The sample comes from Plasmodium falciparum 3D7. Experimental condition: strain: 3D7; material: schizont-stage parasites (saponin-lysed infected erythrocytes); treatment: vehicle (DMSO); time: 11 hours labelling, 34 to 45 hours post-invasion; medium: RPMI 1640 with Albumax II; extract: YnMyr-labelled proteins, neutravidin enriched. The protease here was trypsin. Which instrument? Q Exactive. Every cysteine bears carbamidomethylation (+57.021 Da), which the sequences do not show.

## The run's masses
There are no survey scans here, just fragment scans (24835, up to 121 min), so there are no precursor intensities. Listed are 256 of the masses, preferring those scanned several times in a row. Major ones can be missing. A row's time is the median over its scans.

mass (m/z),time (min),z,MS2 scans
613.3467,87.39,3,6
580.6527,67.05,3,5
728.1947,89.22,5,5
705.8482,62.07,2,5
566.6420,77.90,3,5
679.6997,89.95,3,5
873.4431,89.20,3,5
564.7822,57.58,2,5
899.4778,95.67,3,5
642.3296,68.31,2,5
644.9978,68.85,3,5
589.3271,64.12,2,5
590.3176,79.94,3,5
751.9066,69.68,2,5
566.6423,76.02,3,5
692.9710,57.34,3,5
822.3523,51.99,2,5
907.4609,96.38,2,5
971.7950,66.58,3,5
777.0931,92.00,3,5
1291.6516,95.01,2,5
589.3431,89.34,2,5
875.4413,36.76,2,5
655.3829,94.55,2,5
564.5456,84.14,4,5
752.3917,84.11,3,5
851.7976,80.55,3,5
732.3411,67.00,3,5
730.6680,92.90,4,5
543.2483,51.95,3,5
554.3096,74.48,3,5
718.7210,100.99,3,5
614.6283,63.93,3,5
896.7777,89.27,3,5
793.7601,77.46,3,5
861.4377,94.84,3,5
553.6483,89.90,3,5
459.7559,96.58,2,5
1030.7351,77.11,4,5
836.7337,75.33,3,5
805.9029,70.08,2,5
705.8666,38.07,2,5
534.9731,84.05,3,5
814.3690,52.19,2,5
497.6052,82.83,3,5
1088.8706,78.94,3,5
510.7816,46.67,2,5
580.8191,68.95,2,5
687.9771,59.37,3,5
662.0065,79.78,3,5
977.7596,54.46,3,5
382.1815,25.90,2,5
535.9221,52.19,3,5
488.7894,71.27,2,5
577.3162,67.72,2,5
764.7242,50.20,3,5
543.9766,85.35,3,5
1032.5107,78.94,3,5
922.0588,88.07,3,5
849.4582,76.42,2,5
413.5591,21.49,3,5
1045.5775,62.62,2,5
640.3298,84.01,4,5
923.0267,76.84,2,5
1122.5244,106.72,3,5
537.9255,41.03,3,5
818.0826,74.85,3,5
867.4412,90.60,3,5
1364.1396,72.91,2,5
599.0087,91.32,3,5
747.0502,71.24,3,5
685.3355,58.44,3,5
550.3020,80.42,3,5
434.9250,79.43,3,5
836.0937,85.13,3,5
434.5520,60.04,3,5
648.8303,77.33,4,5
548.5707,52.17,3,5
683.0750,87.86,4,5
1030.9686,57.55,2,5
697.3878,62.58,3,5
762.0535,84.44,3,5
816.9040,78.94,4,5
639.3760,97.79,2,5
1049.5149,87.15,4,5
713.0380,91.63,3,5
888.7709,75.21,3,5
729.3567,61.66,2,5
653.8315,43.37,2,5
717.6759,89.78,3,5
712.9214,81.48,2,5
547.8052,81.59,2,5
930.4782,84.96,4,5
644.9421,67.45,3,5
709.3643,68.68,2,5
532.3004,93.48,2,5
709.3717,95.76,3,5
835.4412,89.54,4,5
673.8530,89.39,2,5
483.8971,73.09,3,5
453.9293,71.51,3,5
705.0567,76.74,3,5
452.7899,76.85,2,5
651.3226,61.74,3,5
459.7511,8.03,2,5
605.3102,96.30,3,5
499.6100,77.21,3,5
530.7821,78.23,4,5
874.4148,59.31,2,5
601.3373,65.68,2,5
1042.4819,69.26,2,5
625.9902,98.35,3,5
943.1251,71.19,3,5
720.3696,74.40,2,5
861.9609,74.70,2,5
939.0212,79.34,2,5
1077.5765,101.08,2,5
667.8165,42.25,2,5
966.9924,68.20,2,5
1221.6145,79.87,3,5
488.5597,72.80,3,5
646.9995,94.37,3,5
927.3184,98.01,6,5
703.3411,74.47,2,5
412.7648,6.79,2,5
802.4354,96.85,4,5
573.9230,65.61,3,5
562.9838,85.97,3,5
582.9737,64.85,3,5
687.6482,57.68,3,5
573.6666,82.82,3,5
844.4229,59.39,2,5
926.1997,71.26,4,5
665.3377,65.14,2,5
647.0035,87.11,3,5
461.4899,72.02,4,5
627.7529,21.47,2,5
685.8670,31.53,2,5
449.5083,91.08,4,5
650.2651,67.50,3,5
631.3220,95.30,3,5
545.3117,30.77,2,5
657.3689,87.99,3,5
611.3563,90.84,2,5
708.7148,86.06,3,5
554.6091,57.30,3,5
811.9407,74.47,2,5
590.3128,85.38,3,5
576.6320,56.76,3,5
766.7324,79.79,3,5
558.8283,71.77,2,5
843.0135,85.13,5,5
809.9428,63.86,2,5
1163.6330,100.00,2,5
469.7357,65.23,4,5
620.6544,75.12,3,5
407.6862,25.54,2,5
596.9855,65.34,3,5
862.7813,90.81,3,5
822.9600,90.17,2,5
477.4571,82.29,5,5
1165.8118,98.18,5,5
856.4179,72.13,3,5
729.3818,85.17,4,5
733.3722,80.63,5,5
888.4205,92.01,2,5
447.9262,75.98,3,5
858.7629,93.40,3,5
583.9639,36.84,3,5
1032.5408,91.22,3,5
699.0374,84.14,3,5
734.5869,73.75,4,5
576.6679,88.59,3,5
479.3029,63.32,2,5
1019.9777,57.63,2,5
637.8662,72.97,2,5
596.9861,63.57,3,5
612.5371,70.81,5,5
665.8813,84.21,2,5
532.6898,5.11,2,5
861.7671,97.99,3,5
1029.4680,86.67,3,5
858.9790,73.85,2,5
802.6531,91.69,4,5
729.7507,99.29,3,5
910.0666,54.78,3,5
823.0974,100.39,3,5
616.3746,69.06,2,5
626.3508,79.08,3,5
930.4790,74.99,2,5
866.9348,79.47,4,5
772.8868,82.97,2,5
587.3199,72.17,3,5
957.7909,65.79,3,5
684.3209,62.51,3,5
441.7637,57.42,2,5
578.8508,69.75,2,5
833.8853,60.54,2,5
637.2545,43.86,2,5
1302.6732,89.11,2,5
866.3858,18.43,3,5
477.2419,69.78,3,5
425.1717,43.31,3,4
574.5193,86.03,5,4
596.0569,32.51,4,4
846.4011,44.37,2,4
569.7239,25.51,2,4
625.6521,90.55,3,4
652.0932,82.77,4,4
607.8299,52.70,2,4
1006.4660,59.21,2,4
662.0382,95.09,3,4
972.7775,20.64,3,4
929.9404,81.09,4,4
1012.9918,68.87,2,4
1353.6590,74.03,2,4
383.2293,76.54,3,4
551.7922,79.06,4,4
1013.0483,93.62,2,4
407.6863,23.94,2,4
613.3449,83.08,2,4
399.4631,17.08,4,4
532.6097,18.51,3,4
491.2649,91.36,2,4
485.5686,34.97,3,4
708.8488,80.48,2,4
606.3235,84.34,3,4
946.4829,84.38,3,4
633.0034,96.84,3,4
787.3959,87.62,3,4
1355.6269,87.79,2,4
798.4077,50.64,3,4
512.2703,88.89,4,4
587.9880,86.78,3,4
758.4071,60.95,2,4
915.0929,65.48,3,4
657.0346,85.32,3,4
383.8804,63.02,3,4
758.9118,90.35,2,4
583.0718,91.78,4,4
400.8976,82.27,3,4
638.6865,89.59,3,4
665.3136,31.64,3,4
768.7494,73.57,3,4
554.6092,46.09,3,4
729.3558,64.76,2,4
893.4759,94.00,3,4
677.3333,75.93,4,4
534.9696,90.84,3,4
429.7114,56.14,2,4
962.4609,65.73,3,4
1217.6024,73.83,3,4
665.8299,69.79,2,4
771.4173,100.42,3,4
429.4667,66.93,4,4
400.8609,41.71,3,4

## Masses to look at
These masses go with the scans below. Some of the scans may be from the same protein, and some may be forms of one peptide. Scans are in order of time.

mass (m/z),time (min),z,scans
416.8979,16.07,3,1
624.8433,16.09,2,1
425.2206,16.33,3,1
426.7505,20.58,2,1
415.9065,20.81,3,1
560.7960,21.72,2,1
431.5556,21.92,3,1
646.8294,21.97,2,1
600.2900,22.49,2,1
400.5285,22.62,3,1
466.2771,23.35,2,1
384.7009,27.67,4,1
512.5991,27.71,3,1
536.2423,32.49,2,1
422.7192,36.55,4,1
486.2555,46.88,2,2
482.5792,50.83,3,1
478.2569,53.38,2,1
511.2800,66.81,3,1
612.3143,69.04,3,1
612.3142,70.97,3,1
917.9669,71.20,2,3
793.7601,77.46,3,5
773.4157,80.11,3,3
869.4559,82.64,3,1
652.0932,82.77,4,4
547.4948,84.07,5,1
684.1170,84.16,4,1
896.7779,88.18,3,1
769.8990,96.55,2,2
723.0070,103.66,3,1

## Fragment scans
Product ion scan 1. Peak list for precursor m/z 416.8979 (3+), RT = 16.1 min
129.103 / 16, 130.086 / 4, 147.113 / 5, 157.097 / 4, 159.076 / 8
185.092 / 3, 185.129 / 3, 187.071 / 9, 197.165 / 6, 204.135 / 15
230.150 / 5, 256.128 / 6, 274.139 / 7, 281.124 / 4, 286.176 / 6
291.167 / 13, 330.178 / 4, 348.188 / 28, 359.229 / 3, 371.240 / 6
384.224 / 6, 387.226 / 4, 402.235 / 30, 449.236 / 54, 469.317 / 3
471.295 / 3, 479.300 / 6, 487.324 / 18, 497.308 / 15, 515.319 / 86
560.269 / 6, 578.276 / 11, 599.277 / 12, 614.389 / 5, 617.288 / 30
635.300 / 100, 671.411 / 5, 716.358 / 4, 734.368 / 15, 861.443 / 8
Annotation: 147.113: y1, 204.135: y2, 291.167: y3, 348.188: y4, 449.236: y5, 578.276: y6, 635.300: y7, 734.368: y8, 230.150: b2, 402.235: b4, 515.319: b5, 614.389: b6, 671.411: b7, 129.103: y1-H2O, 130.086: y1-NH3, 274.139: y3-NH3, 330.178: y4-H2O, 560.269: y6-H2O, 617.288: y7-H2O, 716.358: y8-H2O, 157.097: b3-H2O²⁺, 384.224: b4-H2O, 497.308: b5-H2O, 487.324: a5, 159.076: int TG, 185.129: int AI, 187.071: int GE, 286.176: int TAI, 387.226: int TTAI
Sequence: KTTAIVGETGSGK, almost certain
Source protein: Multidrug resistance protein 1 (PF3D7_0523000, Q7K6A5)

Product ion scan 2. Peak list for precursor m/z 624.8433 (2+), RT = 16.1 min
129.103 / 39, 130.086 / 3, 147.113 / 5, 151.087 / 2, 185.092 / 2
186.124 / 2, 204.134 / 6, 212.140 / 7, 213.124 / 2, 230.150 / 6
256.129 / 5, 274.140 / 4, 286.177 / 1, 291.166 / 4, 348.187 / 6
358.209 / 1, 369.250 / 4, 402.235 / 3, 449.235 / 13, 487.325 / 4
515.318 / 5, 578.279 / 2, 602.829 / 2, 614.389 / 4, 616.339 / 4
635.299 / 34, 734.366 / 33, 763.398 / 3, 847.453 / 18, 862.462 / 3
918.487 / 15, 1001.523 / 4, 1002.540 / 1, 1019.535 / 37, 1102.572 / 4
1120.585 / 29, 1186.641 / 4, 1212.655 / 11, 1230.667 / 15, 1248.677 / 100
Same neutral mass as scan 1, in a different charge state and at about the same time. The peaks in common include that scan's y1, y2, y3, y4, y5, y6, y7 and y8.
Annotation: 147.113: y1, 204.134: y2, 291.166: y3, 348.187: y4, 449.235: y5, 578.279: y6, 635.299: y7, 734.366: y8, 847.453: y9, 918.487: y10, 1019.535: y11, 1120.585: y12, 230.150: b2, 402.235: b4, 515.318: b5, 614.389: b6, 1102.572: b12, 129.103: y1-H2O, 130.086: y1-NH3, 186.124: y2-H2O, 274.140: y3-NH3, 1001.523: y11-H2O, 212.140: b2-H2O, 213.124: b2-NH3, 487.325: a5, 1248.677: precursor, 286.177: int TAI
Sequence: KTTAIVGETGSGK, almost certain
Source protein: Multidrug resistance protein 1 (PF3D7_0523000, Q7K6A5)

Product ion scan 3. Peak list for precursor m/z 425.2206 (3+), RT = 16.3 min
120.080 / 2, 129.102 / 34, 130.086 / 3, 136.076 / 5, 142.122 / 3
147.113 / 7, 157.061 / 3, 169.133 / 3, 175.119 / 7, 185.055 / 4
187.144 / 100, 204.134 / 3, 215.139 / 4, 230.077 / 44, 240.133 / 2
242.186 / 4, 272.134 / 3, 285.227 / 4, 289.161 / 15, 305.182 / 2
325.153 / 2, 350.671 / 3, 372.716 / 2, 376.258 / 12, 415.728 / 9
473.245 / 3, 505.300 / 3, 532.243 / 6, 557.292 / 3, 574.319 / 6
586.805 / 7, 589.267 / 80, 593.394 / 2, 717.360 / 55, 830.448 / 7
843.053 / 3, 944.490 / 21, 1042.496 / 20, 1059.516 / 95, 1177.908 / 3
Annotation: 175.119: y1, 289.161: y2, 532.243: y4, 589.267: y5, 717.360: y6, 830.448: y7, 415.728: y7²⁺, 944.490: y8, 1059.516: y9, 586.805: y10²⁺, 215.139: b2, 557.292: b5, 272.134: y2-NH3, 350.671: y6-NH3²⁺, 1042.496: y9-NH3, 187.144: a2, 230.077: int N(deam)N, 242.186: int LK
Sequence: TIN(deam)NLKGNENR, more likely than not; else TINN(deam)LKGNENR, less likely
Same sequence; the site is what is uncertain.
Source protein: Multidrug resistance protein 1 (PF3D7_0523000, Q7K6A5)

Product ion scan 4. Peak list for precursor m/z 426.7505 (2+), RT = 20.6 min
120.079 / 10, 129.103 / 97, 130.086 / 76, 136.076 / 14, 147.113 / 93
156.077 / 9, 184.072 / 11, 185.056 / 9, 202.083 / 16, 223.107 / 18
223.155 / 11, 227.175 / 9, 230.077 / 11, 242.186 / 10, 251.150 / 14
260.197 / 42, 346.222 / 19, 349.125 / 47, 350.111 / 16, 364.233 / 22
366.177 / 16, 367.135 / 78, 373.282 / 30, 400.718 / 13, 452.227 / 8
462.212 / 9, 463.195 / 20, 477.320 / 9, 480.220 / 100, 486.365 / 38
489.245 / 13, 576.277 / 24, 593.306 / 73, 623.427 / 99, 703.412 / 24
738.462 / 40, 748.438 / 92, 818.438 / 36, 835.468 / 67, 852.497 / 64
Annotation: 147.113: y1, 260.197: y2, 373.282: y3, 486.365: y4, 623.427: y5, 230.077: b2, 367.135: b3, 480.220: b4, 593.306: b5, 129.103: y1-H2O, 130.086: y1-NH3, 242.186: y2-H2O, 349.125: b3-H2O, 350.111: b3-NH3, 462.212: b4-H2O, 463.195: b4-NH3, 576.277: b5-NH3, 202.083: a2, 452.227: a4, 852.497: precursor, 223.155: int HI-CO, 227.175: int II, 251.150: int HI, 364.233: int HII, 366.177: int DHI, 477.320: int HIIL
Sequence: NDHIILK, almost certain
Source protein: Multidrug resistance protein 1 (PF3D7_0523000, Q7K6A5)

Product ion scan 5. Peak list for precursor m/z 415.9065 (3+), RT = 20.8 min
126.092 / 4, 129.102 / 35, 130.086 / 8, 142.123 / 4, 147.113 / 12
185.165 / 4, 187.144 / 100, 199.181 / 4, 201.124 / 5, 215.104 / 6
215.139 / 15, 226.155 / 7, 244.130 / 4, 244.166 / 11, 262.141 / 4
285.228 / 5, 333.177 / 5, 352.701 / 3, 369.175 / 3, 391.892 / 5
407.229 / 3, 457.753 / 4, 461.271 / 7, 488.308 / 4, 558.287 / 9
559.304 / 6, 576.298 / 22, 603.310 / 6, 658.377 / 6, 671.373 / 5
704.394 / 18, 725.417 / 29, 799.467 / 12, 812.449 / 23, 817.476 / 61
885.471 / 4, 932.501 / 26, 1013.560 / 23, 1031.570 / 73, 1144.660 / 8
Annotation: 147.113: y1, 262.141: y2, 333.177: y3, 461.271: y4, 576.298: y5, 704.394: y6, 352.701: y6²⁺, 817.476: y7, 932.501: y8, 1031.570: y9, 1144.660: y10, 215.139: b2, 129.102: y1-H2O, 130.086: y1-NH3, 244.130: y2-H2O, 558.287: y5-H2O, 799.467: y7-H2O, 457.753: y8-H2O²⁺, 1013.560: y9-H2O, 187.144: a2, 215.104: int VD
Sequence: TIVDIKDKADK, almost certain
Source protein: Multidrug resistance protein 1 (PF3D7_0523000, Q7K6A5)

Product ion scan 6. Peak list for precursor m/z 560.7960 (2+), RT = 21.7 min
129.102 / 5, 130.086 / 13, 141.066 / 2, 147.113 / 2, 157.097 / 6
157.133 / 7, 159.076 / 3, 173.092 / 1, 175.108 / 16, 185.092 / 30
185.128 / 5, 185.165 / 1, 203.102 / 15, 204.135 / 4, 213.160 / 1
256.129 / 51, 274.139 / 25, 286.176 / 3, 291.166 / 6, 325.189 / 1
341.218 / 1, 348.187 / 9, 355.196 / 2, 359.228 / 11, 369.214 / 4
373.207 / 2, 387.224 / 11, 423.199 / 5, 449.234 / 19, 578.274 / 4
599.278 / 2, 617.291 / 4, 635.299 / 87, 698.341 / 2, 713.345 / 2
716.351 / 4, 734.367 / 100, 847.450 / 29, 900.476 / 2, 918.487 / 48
Compared with scan 1, the neutral mass is about 128.09 Da lighter. The peaks in common include scan 1's y1, y2, y3, y4, y5, y6, y7 and y8. Moved by the same mass: that scan's b4 to 274.139 (b3 here), b5 to 387.224 (b4 here).
Annotation: 147.113: y1, 204.135: y2, 291.166: y3, 348.187: y4, 449.234: y5, 578.274: y6, 635.299: y7, 734.367: y8, 847.450: y9, 918.487: y10, 203.102: b2, 274.139: b3, 387.224: b4, 129.102: y1-H2O, 130.086: y1-NH3, 617.291: y7-H2O, 716.351: y8-H2O, 900.476: y10-H2O, 185.092: b2-H2O, 256.129: b3-H2O, 369.214: b4-H2O, 175.108: a2, 359.228: a4, 141.066: int TG-H2O, 157.097: int VG, 157.133: int AI-CO, 159.076: int TG, 173.092: int TA, 185.128: int AI, 185.165: int IV-CO, 213.160: int IV, 286.176: int TAI, 341.218: int AIVG
Sequence: TTAIVGETGSGK, almost certain
Source protein: Multidrug resistance protein 1 (PF3D7_0523000, Q7K6A5)

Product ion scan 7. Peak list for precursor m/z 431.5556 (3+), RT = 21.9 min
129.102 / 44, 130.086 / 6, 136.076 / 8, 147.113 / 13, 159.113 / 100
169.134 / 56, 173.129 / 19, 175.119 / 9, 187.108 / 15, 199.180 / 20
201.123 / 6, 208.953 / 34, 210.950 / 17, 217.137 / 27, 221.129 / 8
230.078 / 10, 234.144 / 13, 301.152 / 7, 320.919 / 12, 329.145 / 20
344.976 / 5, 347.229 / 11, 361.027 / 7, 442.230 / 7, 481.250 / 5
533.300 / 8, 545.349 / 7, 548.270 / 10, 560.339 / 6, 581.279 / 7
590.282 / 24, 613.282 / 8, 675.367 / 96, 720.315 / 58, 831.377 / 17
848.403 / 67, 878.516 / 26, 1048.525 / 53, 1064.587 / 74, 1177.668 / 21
Annotation: 147.113: y1, 548.270: y5, 720.315: y7, 848.403: y8, 481.250: y9²⁺, 1048.525: y10, 590.282: y11²⁺, 129.102: y1-H2O, 130.086: y1-NH3, 201.123: y2-NH3, 831.377: y8-NH3, 581.279: y11-H2O²⁺, 217.137: a2, 301.152: int KGD
Sequence: LMSLKGDSENAK, almost certain
Source protein: Multidrug resistance protein 1 (PF3D7_0523000, Q7K6A5)

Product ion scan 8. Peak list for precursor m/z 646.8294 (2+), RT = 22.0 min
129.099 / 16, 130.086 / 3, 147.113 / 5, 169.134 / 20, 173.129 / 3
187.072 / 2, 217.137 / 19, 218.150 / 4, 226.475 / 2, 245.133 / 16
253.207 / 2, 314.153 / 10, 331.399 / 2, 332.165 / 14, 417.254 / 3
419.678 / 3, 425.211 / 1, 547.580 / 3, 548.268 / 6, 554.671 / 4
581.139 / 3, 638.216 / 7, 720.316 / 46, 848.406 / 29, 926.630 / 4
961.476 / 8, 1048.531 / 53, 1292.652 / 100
Same neutral mass as scan 7, in a different charge state and at about the same time. The peaks in common include scan 7's y1, y5, y7, y8 and y10.
Annotation: 147.113: y1, 218.150: y2, 548.268: y5, 720.316: y7, 848.406: y8, 1048.531: y10, 245.133: b2, 332.165: b3, 961.476: b9, 130.086: y1-NH3, 314.153: b3-H2O, 217.137: a2, 1292.652: precursor
Sequence: LMSLKGDSENAK, almost certain
Source protein: Multidrug resistance protein 1 (PF3D7_0523000, Q7K6A5)

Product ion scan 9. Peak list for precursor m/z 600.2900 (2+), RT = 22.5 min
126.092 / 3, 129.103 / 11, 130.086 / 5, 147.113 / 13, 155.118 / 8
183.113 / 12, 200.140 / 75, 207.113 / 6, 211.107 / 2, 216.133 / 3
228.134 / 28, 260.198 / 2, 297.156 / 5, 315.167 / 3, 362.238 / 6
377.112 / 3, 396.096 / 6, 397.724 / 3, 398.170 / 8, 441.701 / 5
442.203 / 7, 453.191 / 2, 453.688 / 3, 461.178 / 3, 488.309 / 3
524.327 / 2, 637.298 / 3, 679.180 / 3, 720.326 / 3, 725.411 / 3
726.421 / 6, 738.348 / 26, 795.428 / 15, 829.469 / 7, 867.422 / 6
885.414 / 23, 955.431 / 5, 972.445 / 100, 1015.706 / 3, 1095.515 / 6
Annotation: 147.113: y1, 362.238: y3, 637.298: y5, 738.348: y6, 885.414: y7, 972.445: y8, 228.134: b2, 315.167: b3, 129.103: y1-H2O, 130.086: y1-NH3, 211.107: b2-NH3, 297.156: b3-H2O, 200.140: a2, 216.133: int SK, 377.112: int TCD
Sequence: NLSFTCDSKK, almost certain
Source protein: Multidrug resistance protein 1 (PF3D7_0523000, Q7K6A5)

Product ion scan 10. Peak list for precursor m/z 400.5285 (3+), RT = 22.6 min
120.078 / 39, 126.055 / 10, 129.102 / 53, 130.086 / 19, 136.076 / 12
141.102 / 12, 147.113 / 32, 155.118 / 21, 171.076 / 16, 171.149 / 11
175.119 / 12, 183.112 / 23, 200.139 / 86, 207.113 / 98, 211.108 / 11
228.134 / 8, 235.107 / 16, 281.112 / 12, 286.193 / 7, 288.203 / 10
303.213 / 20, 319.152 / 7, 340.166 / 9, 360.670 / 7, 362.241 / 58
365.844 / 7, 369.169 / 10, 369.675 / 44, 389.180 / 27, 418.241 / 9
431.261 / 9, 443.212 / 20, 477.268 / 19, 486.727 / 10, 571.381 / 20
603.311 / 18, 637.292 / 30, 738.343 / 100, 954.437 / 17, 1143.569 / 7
The same neutral mass as scan 9, at another charge and at about the same time. Recurring here: scan 9's b2, y1, y3, y5 and y6.
Annotation: 147.113: y1, 362.241: y3, 477.268: y4, 637.292: y5, 319.152: y5²⁺, 738.343: y6, 369.675: y6²⁺, 443.212: y7²⁺, 486.727: y8²⁺, 228.134: b2, 129.102: y1-H2O, 130.086: y1-NH3, 360.670: y6-H2O²⁺, 954.437: y8-H2O, 211.108: b2-NH3, 200.139: a2, 207.113: int SF-CO, 235.107: int SF, 120.078: immonium F
Sequence: NLSFTCDSKK, almost certain
Source protein: Multidrug resistance protein 1 (PF3D7_0523000, Q7K6A5)

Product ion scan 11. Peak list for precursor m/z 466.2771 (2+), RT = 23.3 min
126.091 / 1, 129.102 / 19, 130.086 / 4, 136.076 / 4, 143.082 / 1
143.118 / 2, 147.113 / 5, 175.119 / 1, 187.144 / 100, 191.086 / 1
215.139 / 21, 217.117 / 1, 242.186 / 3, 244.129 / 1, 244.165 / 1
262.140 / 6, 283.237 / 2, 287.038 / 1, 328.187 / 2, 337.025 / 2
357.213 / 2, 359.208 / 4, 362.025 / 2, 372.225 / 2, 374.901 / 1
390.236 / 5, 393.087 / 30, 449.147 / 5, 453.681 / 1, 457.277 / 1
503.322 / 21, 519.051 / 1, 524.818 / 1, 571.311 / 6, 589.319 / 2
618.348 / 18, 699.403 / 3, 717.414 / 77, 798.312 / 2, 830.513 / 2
Relative to scan 5, the neutral mass is about 314.16 Da lighter. Recurring here: scan 5's b2, y1 and y2. Shifted by that mass: that scan's y6 to 390.236 (y3 here), y7 to 503.322 (y4 here), y8 to 618.348 (y5 here), y9 to 717.414 (y6 here).
Annotation: 147.113: y1, 262.140: y2, 390.236: y3, 503.322: y4, 618.348: y5, 717.414: y6, 359.208: y6²⁺, 215.139: b2, 129.102: y1-H2O, 130.086: y1-NH3, 244.129: y2-H2O, 372.225: y3-H2O, 699.403: y6-H2O, 187.144: a2, 457.277: precursor-H2O²⁺, 242.186: int IK, 328.187: int IVD, 357.213: int DIK
Sequence: TIVDIKDK, almost certain
Source protein: Multidrug resistance protein 1 (PF3D7_0523000, Q7K6A5)

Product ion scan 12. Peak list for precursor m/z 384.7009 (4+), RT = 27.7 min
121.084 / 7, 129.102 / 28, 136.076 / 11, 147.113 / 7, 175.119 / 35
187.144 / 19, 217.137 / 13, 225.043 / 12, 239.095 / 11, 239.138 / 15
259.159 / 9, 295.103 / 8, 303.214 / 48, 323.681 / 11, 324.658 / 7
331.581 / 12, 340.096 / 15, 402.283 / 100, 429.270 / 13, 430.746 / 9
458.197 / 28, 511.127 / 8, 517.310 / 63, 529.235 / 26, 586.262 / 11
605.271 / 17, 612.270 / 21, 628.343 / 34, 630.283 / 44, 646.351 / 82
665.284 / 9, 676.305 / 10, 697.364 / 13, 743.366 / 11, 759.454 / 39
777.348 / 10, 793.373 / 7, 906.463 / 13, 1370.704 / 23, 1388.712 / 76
Annotation: 175.119: y1, 303.214: y2, 402.283: y3, 517.310: y4, 259.159: y4²⁺, 646.351: y5, 323.681: y5²⁺, 430.746: y7²⁺, 1388.712: y12, 605.271: b5, 676.305: b6, 777.348: b7, 628.343: y5-H2O, 1370.704: y12-H2O, 458.197: int GRED
Sequence: FGREDATLEDVKR, almost certain
Source protein: Multidrug resistance protein 1 (PF3D7_0523000, Q7K6A5)

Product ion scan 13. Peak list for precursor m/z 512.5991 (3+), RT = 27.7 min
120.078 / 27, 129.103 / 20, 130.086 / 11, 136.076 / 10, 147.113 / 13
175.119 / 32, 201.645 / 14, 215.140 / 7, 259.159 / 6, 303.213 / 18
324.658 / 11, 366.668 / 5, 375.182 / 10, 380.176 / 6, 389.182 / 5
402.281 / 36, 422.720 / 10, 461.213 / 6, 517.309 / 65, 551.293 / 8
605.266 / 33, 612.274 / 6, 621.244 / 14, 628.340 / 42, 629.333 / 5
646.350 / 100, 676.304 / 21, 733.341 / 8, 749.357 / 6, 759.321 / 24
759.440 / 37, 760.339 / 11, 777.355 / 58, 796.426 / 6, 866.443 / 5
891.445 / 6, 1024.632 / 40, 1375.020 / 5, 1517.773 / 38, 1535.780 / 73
The same neutral mass as scan 12, in a different charge state and at about the same time. Recurring here: that scan's b6, b7, y1, y2, y3, y4, y4²⁺ and y5.
Annotation: 175.119: y1, 303.213: y2, 402.281: y3, 201.645: y3²⁺, 517.309: y4, 259.159: y4²⁺, 646.350: y5, 759.440: y6, 605.266: b5, 676.304: b6, 777.355: b7, 389.182: b7²⁺, 628.340: y5-H2O, 629.333: y5-NH3, 760.339: b7-NH3, 380.176: b7-H2O²⁺, 749.357: a7, 1535.780: precursor, 215.140: int TL, 120.078: immonium F
Sequence: FGREDATLEDVKR, almost certain
Source protein: Multidrug resistance protein 1 (PF3D7_0523000, Q7K6A5)

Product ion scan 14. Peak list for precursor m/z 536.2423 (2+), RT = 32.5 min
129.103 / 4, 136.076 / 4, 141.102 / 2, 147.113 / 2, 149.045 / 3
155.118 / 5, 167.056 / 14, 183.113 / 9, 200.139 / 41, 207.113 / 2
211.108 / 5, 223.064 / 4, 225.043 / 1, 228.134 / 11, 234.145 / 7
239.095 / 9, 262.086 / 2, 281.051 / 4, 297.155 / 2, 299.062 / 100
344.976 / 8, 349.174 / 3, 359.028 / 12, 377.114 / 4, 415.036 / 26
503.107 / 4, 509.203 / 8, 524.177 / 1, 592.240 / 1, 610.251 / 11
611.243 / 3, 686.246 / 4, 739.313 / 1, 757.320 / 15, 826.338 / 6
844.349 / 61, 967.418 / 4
Relative to scan 10, the neutral mass is about 128.09 Da lighter. Recurring here: that scan's b2 and y1. Moved by the same mass: scan 10's y3 to 234.145 (y2 here), y4 to 349.174 (y3 here), y5 to 509.203 (y4 here), y6 to 610.251 (y5 here).
Annotation: 147.113: y1, 234.145: y2, 349.174: y3, 509.203: y4, 610.251: y5, 757.320: y6, 844.349: y7, 228.134: b2, 129.103: y1-H2O, 592.240: y5-H2O, 739.313: y6-H2O, 826.338: y7-H2O, 211.108: b2-NH3, 297.155: b3-H2O, 200.139: a2, 262.086: int TC, 377.114: int TCD
Sequence: NLSFTCDSK, almost certain
Source protein: Multidrug resistance protein 1 (PF3D7_0523000, Q7K6A5)

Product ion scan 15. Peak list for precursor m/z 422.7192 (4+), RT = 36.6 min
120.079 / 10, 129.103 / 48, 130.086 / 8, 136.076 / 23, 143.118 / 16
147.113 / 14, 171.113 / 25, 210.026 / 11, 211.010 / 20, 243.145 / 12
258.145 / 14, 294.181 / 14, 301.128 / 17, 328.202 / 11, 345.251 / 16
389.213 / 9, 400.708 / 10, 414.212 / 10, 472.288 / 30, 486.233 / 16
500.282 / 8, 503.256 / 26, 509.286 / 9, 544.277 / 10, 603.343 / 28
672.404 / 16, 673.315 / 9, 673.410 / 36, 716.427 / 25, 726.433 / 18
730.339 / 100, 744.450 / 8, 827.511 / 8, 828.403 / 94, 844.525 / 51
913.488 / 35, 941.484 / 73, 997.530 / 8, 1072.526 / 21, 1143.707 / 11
Annotation: 147.113: y1, 389.213: y3, 503.256: y4, 997.530: y8, 243.145: b2, 828.403: b7, 941.484: b8, 1072.526: b9, 129.103: y1-H2O, 130.086: y1-NH3, 258.145: y2-NH3, 486.233: y4-NH3, 913.488: a8, 414.212: int IYH, 136.076: immonium Y
Sequence: NKN(deam)GIYHLMINNQK, more likely than not
Source protein: Multidrug resistance protein 1 (PF3D7_0523000, Q7K6A5), if the peptide is right

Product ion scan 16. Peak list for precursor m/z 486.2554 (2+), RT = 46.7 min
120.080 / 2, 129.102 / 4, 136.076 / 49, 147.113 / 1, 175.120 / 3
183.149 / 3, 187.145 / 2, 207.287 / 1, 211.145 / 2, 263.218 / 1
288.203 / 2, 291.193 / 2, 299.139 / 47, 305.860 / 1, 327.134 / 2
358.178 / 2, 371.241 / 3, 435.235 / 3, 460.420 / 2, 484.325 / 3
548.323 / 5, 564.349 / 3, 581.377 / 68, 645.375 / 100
Annotation: 175.120: y1, 288.203: y2, 435.235: y3, 548.323: y4, 645.375: y5, 327.134: b2, 371.241: y3-CH4SO, 484.325: y4-CH4SO, 581.377: y5-CH4SO, 299.139: a2, 183.149: int PL-CO, 211.145: int PL, 358.178: int PLM(ox), 136.076: immonium Y
Sequence: YYPLM(ox)IR, almost certain
Source protein: Multidrug resistance protein 1 (PF3D7_0523000, Q7K6A5)

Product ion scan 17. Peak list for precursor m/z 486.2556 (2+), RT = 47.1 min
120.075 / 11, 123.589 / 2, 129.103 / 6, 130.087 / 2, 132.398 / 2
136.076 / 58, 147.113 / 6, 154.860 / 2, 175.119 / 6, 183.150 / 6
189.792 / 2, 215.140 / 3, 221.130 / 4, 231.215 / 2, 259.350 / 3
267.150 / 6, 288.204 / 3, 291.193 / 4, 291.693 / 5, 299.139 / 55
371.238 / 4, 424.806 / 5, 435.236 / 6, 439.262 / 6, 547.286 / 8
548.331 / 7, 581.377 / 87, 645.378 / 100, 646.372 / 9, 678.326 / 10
The same precursor as scan 16 and at about the same time. Recurring here: that scan's y1, y2, y3, y4 and y5.
Annotation: 175.119: y1, 288.204: y2, 435.236: y3, 548.331: y4, 645.378: y5, 371.238: y3-CH4SO, 581.377: y5-CH4SO, 299.139: a2, 136.076: immonium Y
Sequence: YYPLM(ox)IR, almost certain
Source protein: Multidrug resistance protein 1 (PF3D7_0523000, Q7K6A5)

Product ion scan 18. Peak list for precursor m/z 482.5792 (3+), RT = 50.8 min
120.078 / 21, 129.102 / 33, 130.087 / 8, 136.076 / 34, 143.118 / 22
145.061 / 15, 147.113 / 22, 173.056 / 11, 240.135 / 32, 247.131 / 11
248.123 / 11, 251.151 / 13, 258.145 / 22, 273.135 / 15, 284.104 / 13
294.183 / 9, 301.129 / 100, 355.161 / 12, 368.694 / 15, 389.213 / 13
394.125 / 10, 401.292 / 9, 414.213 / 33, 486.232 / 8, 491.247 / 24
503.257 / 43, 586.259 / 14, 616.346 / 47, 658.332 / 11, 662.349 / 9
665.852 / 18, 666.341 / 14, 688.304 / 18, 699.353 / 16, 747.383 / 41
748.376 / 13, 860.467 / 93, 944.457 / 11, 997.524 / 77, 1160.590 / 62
Annotation: 147.113: y1, 389.213: y3, 503.257: y4, 616.346: y5, 747.383: y6, 860.467: y7, 997.524: y8, 1160.590: y9, 665.852: y11²⁺, 173.056: b2, 586.259: b5, 699.353: b6, 129.102: y1-H2O, 130.087: y1-NH3, 486.232: y4-NH3, 145.061: a2, 258.145: a3, 251.151: int HL, 273.135: int YH-CO, 301.129: int YH, 414.213: int IYH, 136.076: immonium Y
Sequence: N(deam)GIYHLMINNQK, highly likely
Source protein: Multidrug resistance protein 1 (PF3D7_0523000, Q7K6A5)

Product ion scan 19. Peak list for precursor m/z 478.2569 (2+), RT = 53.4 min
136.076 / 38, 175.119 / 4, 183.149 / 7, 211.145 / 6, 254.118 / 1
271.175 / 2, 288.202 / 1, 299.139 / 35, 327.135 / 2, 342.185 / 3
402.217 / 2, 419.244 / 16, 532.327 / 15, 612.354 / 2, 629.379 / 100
Relative to scan 16, the neutral mass is about 16.00 Da lighter. Shared peaks include that scan's b2, y1 and y2. Moved by the same mass: scan 16's y3 to 419.244, y4 to 532.327, y5 to 629.379.
Annotation: 175.119: y1, 288.202: y2, 419.244: y3, 532.327: y4, 629.379: y5, 327.135: b2, 271.175: y2-NH3, 402.217: y3-NH3, 612.354: y5-NH3, 299.139: a2, 183.149: int PL-CO, 211.145: int PL, 342.185: int PLM, 136.076: immonium Y
Sequence: YYPLMIR, almost certain
Source protein: Multidrug resistance protein 1 (PF3D7_0523000, Q7K6A5)

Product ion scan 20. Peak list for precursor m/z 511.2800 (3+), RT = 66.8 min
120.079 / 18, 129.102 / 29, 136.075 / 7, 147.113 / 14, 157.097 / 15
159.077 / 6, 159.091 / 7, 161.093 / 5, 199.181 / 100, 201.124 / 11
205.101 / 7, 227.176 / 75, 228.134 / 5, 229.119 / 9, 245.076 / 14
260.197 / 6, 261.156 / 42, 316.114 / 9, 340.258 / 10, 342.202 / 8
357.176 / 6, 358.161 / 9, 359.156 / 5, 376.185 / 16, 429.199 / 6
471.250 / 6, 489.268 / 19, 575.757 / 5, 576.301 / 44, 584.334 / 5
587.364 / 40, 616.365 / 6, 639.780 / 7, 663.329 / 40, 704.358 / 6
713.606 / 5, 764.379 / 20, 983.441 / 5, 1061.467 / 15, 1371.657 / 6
Annotation: 147.113: y1, 261.156: y2, 376.185: y3, 489.268: y4, 576.301: y5, 663.329: y6, 764.379: y7, 227.176: b2, 340.258: b3, 129.102: y1-H2O, 359.156: y3-NH3, 1061.467: y10-H2O, 199.181: a2, 201.124: int SL, 229.119: int LD, 245.076: int DE, 316.114: int DEA, 342.202: int ILD, 358.161: int LDE, 429.199: int LDEA
Sequence: ILILDEATSSLDNK, almost certain
Source protein: Multidrug resistance protein 1 (PF3D7_0523000, Q7K6A5)

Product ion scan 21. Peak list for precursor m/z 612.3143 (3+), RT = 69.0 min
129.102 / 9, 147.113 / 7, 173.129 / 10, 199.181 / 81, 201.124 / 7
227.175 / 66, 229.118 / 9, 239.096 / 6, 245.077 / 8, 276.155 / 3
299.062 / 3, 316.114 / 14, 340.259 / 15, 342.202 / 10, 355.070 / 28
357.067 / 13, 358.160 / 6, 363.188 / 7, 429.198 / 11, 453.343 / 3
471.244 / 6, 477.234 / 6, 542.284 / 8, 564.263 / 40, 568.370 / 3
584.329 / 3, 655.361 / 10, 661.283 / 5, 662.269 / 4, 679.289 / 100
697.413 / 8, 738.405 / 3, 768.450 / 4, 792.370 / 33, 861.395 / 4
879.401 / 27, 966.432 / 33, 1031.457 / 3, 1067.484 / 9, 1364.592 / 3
Annotation: 147.113: y1, 276.155: y2, 363.188: y3, 477.234: y4, 564.263: y5, 679.289: y6, 792.370: y7, 879.401: y8, 966.432: y9, 1067.484: y10, 227.175: b2, 340.259: b3, 453.343: b4, 568.370: b5, 697.413: b6, 768.450: b7, 129.102: y1-H2O, 661.283: y6-H2O, 662.269: y6-NH3, 861.395: y8-H2O, 1364.592: y13-H2O, 199.181: a2, 173.129: int SL-CO, 201.124: int SL, 229.118: int LD, 245.077: int DE, 316.114: int DEA, 342.202: int LLD, 358.160: int LDE, 429.198: int LDEA, 471.244: int LLDE
Sequence: ILLLDEATSSLDSNSEK, almost certain
Source protein: Multidrug resistance protein 1 (PF3D7_0523000, Q7K6A5)

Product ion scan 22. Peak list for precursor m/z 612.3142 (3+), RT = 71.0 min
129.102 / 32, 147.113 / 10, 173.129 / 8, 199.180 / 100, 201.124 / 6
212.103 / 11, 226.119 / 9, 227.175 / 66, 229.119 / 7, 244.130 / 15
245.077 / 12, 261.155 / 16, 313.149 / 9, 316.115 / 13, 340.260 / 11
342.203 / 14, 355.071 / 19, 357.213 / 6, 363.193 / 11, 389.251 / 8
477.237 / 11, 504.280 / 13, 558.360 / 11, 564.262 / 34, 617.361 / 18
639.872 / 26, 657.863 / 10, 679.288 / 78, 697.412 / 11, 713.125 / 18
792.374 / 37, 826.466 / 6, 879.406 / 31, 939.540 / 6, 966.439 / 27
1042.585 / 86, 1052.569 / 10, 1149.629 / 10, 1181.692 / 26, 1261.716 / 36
Same precursor as scan 21, but 2 min later. Shared peaks include scan 21's b3, b6, y1, y5, y6, y7, y8 and y9.
Annotation: 147.113: y1, 564.262: y5, 679.288: y6, 792.374: y7, 879.406: y8, 966.439: y9, 227.175: b2, 340.260: b3, 697.412: b6, 129.102: y1-H2O, 199.180: a2, 173.129: int SL-CO, 201.124: int SL, 229.119: int LD, 245.077: int DE, 316.115: int DEA, 342.203: int LLD
Sequence: ILLLDEATSSLDSNSEK, almost certain
Source protein: Multidrug resistance protein 1 (PF3D7_0523000, Q7K6A5)

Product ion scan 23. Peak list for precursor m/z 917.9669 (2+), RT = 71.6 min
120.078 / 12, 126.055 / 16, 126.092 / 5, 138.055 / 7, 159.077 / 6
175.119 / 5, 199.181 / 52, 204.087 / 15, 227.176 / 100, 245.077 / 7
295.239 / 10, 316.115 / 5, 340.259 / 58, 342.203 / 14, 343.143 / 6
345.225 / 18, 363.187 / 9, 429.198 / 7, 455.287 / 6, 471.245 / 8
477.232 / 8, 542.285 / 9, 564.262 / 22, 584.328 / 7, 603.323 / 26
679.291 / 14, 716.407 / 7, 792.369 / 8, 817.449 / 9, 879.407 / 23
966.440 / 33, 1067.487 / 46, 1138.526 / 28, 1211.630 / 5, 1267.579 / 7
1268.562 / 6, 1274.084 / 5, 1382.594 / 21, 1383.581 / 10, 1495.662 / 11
Same neutral mass as scan 22, at another charge. Recurring here: that scan's b2, b3, y5, y6, y7, y8 and y9.
Annotation: 363.187: y3, 477.232: y4, 564.262: y5, 679.291: y6, 792.369: y7, 879.407: y8, 966.440: y9, 1067.487: y10, 1138.526: y11, 1382.594: y13, 227.176: b2, 340.259: b3, 199.181: a2, 245.077: int DE, 316.115: int DEA, 342.203: int LLD, 429.198: int LDEA, 455.287: int LLLD, 471.245: int LLDE
Sequence: ILLLDEATSSLDSNSEK, almost certain
Source protein: Multidrug resistance protein 1 (PF3D7_0523000, Q7K6A5)

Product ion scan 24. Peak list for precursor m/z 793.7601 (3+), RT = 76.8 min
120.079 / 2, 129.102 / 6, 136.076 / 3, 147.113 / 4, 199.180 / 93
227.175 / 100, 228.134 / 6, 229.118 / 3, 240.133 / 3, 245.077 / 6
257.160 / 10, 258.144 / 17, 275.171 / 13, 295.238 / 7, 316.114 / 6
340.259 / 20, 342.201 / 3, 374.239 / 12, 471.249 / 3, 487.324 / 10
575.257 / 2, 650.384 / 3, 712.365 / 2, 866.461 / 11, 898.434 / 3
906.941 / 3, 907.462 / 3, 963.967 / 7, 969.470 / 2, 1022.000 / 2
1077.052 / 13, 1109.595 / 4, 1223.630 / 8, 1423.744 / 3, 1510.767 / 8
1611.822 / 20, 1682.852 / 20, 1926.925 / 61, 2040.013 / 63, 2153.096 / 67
Against scan 20, this peptide measures about 847.44 Da heavier. The peaks in common include scan 20's b2, b3 and y1. Moved by the same mass: scan 20's y3 to 1223.630 (y10 here), y5 to 1423.744 (y12 here), y6 to 1510.767 (y13 here), y7 to 1611.822 (y14 here).
Annotation: 147.113: y1, 275.171: y2, 374.239: y3, 487.324: y4, 650.384: y5, 866.461: y7, 1223.630: y10, 1423.744: y12, 1510.767: y13, 1611.822: y14, 1682.852: y15, 1926.925: y17, 963.967: y17²⁺, 2040.013: y18, 2153.096: y19, 1077.052: y19²⁺, 227.175: b2, 340.259: b3, 129.102: y1-H2O, 257.160: y2-H2O, 258.144: y2-NH3, 199.180: a2, 228.134: int VQ, 229.118: int LD, 245.077: int DE, 316.114: int DEA, 342.201: int ILD, 136.076: immonium Y
Sequence: ILILDEATSSLDNKSEYLVQK, almost certain
Source protein: Multidrug resistance protein 1 (PF3D7_0523000, Q7K6A5)

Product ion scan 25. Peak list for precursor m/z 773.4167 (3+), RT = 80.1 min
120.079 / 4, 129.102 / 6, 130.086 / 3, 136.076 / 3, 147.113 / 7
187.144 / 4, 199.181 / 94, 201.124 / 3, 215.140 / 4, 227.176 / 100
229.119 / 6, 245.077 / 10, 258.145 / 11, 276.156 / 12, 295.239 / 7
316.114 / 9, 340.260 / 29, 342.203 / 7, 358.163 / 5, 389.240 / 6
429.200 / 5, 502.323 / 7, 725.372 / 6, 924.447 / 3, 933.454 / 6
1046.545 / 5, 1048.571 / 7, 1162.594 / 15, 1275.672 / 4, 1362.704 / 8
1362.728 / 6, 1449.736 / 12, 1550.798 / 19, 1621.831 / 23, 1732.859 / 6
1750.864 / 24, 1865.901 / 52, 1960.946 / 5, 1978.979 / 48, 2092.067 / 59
Relative to scan 21, this peptide measures about 483.31 Da heavier. Recurring here: that scan's b2, b3, y1 and y2. Shifted by that mass: scan 21's y6 to 1162.594 (y10 here), y7 to 1275.672 (y11 here), y8 to 1362.704 (y12 here), y9 to 1449.736 (y13 here), y10 to 1550.798 (y14 here).
Annotation: 147.113: y1, 276.156: y2, 389.240: y3, 502.323: y4, 1162.594: y10, 1275.672: y11, 1362.704: y12, 1449.736: y13, 725.372: y13²⁺, 1550.798: y14, 1621.831: y15, 1750.864: y16, 1865.901: y17, 933.454: y17²⁺, 1978.979: y18, 2092.067: y19, 1046.545: y19²⁺, 227.176: b2, 340.260: b3, 129.102: y1-H2O, 130.086: y1-NH3, 258.145: y2-H2O, 1732.859: y16-H2O, 924.447: y17-H2O²⁺, 199.181: a2, 201.124: int SL, 229.119: int LD, 245.077: int DE, 316.114: int DEA, 342.203: int LLD, 358.163: int LDE, 429.200: int LDEA
Sequence: ILLLDEATSSLDSNSEKLIEK, almost certain
Source protein: Multidrug resistance protein 1 (PF3D7_0523000, Q7K6A5)

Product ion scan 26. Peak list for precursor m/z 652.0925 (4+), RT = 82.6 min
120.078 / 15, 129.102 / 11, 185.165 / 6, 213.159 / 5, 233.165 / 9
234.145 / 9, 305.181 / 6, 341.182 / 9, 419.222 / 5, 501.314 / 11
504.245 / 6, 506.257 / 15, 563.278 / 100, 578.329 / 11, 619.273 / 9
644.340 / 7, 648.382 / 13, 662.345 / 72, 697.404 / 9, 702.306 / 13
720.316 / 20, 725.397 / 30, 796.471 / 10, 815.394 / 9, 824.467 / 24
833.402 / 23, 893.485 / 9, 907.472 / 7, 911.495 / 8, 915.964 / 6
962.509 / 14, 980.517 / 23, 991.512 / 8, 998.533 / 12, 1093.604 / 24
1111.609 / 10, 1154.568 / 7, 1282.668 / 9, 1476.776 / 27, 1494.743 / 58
Annotation: 234.145: y2, 305.181: y3, 419.222: y4, 506.257: y5, 563.278: y6, 662.345: y7, 991.512: y10, 1154.568: y11, 1282.668: y12, 1494.743: y14, 213.159: b2, 578.329: b5, 725.397: b6, 824.467: b7, 911.495: b8, 998.533: b9, 1111.609: b10, 915.964: b16²⁺, 129.102: y1-H2O, 644.340: y7-H2O, 893.485: b8-H2O, 980.517: b9-H2O, 1093.604: b10-H2O, 185.165: a2, 697.404: a6, 796.471: a7, 341.182: int PDK, 504.245: int PDKY, 619.273: int PDKYD, 720.316: int PDKYDT
Sequence: VLIHDFVSSLPDKYDTLVGSNASK, almost certain
Source protein: Multidrug resistance protein 1 (PF3D7_0523000, Q7K6A5)

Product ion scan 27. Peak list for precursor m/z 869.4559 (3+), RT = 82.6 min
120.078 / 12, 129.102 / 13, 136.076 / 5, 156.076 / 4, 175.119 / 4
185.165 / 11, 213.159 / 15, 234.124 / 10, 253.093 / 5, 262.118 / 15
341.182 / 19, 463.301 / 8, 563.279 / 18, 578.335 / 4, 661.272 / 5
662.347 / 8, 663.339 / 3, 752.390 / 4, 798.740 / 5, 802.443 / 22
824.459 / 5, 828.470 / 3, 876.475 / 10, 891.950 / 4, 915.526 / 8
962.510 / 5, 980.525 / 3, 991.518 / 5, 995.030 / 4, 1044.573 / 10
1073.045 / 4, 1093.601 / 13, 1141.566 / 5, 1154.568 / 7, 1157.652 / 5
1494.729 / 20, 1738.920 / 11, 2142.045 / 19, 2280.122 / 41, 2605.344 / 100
Annotation: 563.279: y6, 662.347: y7, 876.475: y9, 991.518: y10, 1154.568: y11, 1494.729: y14, 2280.122: y21, 213.159: b2, 463.301: b4, 578.335: b5, 824.459: b7, 129.102: y1-H2O, 980.525: b9-H2O, 1093.601: b10-H2O, 185.165: a2, 2605.344: precursor, 341.182: int PDK, 120.078: immonium F, 136.076: immonium Y
Sequence: VLIHDFVSSLPDKYDTLVGSNASK with an M+1 precursor, highly likely
Source protein: Multidrug resistance protein 1 (PF3D7_0523000, Q7K6A5)

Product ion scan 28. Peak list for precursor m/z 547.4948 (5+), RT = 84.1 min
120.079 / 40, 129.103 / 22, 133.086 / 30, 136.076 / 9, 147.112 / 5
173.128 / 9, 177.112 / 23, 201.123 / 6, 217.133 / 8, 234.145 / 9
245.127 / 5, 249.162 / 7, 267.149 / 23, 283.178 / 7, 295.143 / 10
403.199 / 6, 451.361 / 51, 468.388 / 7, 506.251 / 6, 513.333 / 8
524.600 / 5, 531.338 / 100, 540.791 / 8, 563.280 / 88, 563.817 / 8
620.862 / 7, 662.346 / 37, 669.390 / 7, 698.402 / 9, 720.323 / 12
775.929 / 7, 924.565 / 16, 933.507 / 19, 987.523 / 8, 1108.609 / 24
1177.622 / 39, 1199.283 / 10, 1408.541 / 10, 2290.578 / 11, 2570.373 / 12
Against scan 26, this peptide measures about 128.10 Da heavier. The peaks in common include that scan's y2, y5, y6 and y7.
Annotation: 147.112: y1, 234.145: y2, 506.251: y5, 563.280: y6, 662.346: y7, 563.817: b10²⁺, 129.103: y1-H2O, 1108.609: b10-H2O, 720.323: int PDKYDT, 120.079: immonium F, 136.076: immonium Y
Sequence: KVLIHDFVSSLPDKYDTLVGSNASK, highly likely
Source protein: Multidrug resistance protein 1 (PF3D7_0523000, Q7K6A5)

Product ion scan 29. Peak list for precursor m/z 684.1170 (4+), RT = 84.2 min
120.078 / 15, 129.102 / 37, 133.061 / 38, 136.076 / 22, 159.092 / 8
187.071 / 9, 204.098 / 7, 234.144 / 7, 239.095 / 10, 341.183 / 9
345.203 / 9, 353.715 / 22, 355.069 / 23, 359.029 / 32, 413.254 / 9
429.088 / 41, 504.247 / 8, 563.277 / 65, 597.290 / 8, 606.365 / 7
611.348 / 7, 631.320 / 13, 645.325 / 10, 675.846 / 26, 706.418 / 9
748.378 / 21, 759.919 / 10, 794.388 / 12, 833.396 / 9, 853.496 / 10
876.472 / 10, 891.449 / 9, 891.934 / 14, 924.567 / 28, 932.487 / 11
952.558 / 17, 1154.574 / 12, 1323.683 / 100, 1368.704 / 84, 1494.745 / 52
Relative to scan 26, this peptide measures about 128.10 Da heavier. The peaks in common include scan 26's y2, y6, y11 and y14. Moved by the same mass: scan 26's b5 to 706.418 (b6 here), b6 to 853.496 (b7 here), b7 to 952.558 (b8 here).
Annotation: 234.144: y2, 563.277: y6, 876.472: y9, 1154.574: y11, 1494.745: y14, 891.449: y17²⁺, 706.418: b6, 353.715: b6²⁺, 853.496: b7, 952.558: b8, 129.102: y1-H2O, 645.325: y7-NH3, 345.203: b6-NH3²⁺, 611.348: b11-H2O²⁺, 924.567: a8, 341.183: int PDK, 504.247: int PDKY, 120.078: immonium F, 136.076: immonium Y
Sequence: KVLIHDFVSSLPDKYDTLVGSNASK, highly likely
Source protein: Multidrug resistance protein 1 (PF3D7_0523000, Q7K6A5)

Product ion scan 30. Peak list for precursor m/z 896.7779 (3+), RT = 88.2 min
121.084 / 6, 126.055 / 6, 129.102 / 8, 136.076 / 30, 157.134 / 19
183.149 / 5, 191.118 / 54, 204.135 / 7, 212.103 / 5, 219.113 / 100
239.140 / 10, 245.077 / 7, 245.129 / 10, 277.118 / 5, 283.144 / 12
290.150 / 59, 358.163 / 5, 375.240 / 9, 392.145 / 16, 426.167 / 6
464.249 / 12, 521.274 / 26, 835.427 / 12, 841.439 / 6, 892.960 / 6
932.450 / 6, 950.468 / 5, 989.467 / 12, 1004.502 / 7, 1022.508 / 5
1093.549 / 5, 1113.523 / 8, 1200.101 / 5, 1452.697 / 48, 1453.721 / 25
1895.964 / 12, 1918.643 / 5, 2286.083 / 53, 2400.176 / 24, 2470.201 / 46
Annotation: 204.135: y2, 464.249: y4, 521.274: y5, 835.427: y8, 950.468: y9, 1113.523: y10, 1452.697: y13, 2286.083: y20, 1200.101: y21²⁺, 2470.201: y22, 219.113: b2, 290.150: b3, 129.102: y1-H2O, 932.450: y9-H2O, 191.118: a2, 212.103: int PN, 245.077: int DE, 277.118: int EF, 358.163: int IDE, 392.145: int DEF, 136.076: immonium Y
Sequence: FAAIDEFIESLPNKYDTNVGPYGK, highly likely
Source protein: Multidrug resistance protein 1 (PF3D7_0523000, Q7K6A5)

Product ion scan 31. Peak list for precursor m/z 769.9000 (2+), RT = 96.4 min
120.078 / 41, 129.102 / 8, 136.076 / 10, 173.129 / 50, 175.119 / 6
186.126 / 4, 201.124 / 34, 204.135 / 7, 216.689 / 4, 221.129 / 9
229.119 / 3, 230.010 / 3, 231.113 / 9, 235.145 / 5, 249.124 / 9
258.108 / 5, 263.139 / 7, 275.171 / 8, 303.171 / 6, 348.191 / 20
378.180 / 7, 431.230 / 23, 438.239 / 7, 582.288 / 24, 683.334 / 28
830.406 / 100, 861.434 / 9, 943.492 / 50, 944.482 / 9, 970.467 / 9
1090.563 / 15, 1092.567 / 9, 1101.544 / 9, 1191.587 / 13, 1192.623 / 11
Annotation: 204.135: y2, 275.171: y3, 438.239: y4, 582.288: y6, 683.334: y7, 830.406: y8, 943.492: y9, 1090.563: y10, 1191.587: y11, 201.124: b2, 348.191: b3, 1101.544: b10, 129.102: y1-H2O, 186.126: y2-H2O, 431.230: b4-H2O, 173.129: a2, 221.129: int FT-CO, 231.113: int FT-H2O, 249.124: int FT, 120.078: immonium F, 136.076: immonium Y
Sequence: SLFTFIFTGSYAGK, almost certain
Source protein: Multidrug resistance protein 1 (PF3D7_0523000, Q7K6A5)

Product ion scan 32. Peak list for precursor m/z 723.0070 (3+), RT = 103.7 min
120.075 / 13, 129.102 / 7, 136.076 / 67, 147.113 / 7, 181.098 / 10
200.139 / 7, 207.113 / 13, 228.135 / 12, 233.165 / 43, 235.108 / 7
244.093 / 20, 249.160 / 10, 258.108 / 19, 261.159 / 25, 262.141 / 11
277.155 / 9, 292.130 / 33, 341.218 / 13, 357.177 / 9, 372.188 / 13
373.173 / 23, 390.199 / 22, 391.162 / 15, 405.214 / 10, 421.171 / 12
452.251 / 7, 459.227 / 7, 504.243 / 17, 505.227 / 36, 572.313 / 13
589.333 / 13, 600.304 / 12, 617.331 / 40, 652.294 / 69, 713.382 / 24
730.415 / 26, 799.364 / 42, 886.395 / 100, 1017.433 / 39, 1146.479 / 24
Annotation: 147.113: y1, 262.141: y2, 505.227: y4, 652.294: y5, 799.364: y6, 886.395: y7, 1017.433: y8, 1146.479: y9, 261.159: b2, 390.199: b3, 504.243: b4, 617.331: b5, 730.415: b6, 129.102: y1-H2O, 373.173: y3-NH3, 372.188: b3-H2O, 600.304: b5-NH3, 713.382: b6-NH3, 233.165: a2, 589.333: a5, 200.139: int NI-CO, 207.113: int SF-CO, 228.135: int NI, 235.108: int SF, 244.093: int EN, 249.160: int LY-CO, 258.108: int QE, 277.155: int LY, 292.130: int YQ, 341.218: int NIL, 357.177: int ENI, 391.162: int FEN, 405.214: int LYQ, 421.171: int YQE, 136.076: immonium Y
Sequence: LFENILYQEMSFFDQDK, almost certain
Source protein: Multidrug resistance protein 1 (PF3D7_0523000, Q7K6A5)

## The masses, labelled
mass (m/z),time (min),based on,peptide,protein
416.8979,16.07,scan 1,KTTAIVGETGSGK,PF3D7_0523000
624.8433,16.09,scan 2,KTTAIVGETGSGK,PF3D7_0523000
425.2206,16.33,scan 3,TIN(deam)NLKGNENR (site uncertain),PF3D7_0523000
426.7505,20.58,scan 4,NDHIILK,PF3D7_0523000
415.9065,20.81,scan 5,TIVDIKDKADK,PF3D7_0523000
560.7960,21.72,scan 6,TTAIVGETGSGK,PF3D7_0523000
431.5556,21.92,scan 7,LMSLKGDSENAK,PF3D7_0523000
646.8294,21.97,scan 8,LMSLKGDSENAK,PF3D7_0523000
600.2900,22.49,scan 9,NLSFTCDSKK,PF3D7_0523000
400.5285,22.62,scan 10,NLSFTCDSKK,PF3D7_0523000
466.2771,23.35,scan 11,TIVDIKDK,PF3D7_0523000
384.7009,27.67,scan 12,FGREDATLEDVKR,PF3D7_0523000
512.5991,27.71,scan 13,FGREDATLEDVKR,PF3D7_0523000
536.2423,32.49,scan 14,NLSFTCDSK,PF3D7_0523000
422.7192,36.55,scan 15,NKN(deam)GIYHLMINNQK (uncertain),"PF3D7_0523000, if the peptide is right"
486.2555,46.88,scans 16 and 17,YYPLM(ox)IR,PF3D7_0523000
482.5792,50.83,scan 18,N(deam)GIYHLMINNQK,PF3D7_0523000
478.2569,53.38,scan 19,YYPLMIR,PF3D7_0523000
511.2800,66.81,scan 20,ILILDEATSSLDNK,PF3D7_0523000
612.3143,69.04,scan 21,ILLLDEATSSLDSNSEK,PF3D7_0523000
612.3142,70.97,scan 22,ILLLDEATSSLDSNSEK,PF3D7_0523000
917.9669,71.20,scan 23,ILLLDEATSSLDSNSEK,PF3D7_0523000
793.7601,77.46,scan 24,ILILDEATSSLDNKSEYLVQK,PF3D7_0523000
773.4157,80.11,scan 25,ILLLDEATSSLDSNSEKLIEK,PF3D7_0523000
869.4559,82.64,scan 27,VLIHDFVSSLPDKYDTLVGSNASK with an M+1 precursor,PF3D7_0523000
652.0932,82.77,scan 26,VLIHDFVSSLPDKYDTLVGSNASK,PF3D7_0523000
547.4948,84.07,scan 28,KVLIHDFVSSLPDKYDTLVGSNASK,PF3D7_0523000
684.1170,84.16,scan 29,KVLIHDFVSSLPDKYDTLVGSNASK,PF3D7_0523000
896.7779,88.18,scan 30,FAAIDEFIESLPNKYDTNVGPYGK,PF3D7_0523000
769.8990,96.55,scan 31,SLFTFIFTGSYAGK,PF3D7_0523000
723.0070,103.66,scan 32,LFENILYQEMSFFDQDK,PF3D7_0523000

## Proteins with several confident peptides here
- Scans 1, 2, 3, 4, 5, 6, 7, 8, 9, 10, 11, 12, 13, 14, 16, 17, 18, 19, 20, 21, 22, 23, 24, 25, 26, 27, 28, 29, 30, 31 and 32: 21 peptides of Multidrug resistance protein 1 (PF3D7_0523000, Q7K6A5). These scans cover residues 538-562, 583-614, 684-695, 867-883, 1066-1091, 1097-1103, 1146-1167, 1182-1188, 1271-1283, 1287-1310 and 1332-1363 of its 1419 residues. Scan 15 may belong here too.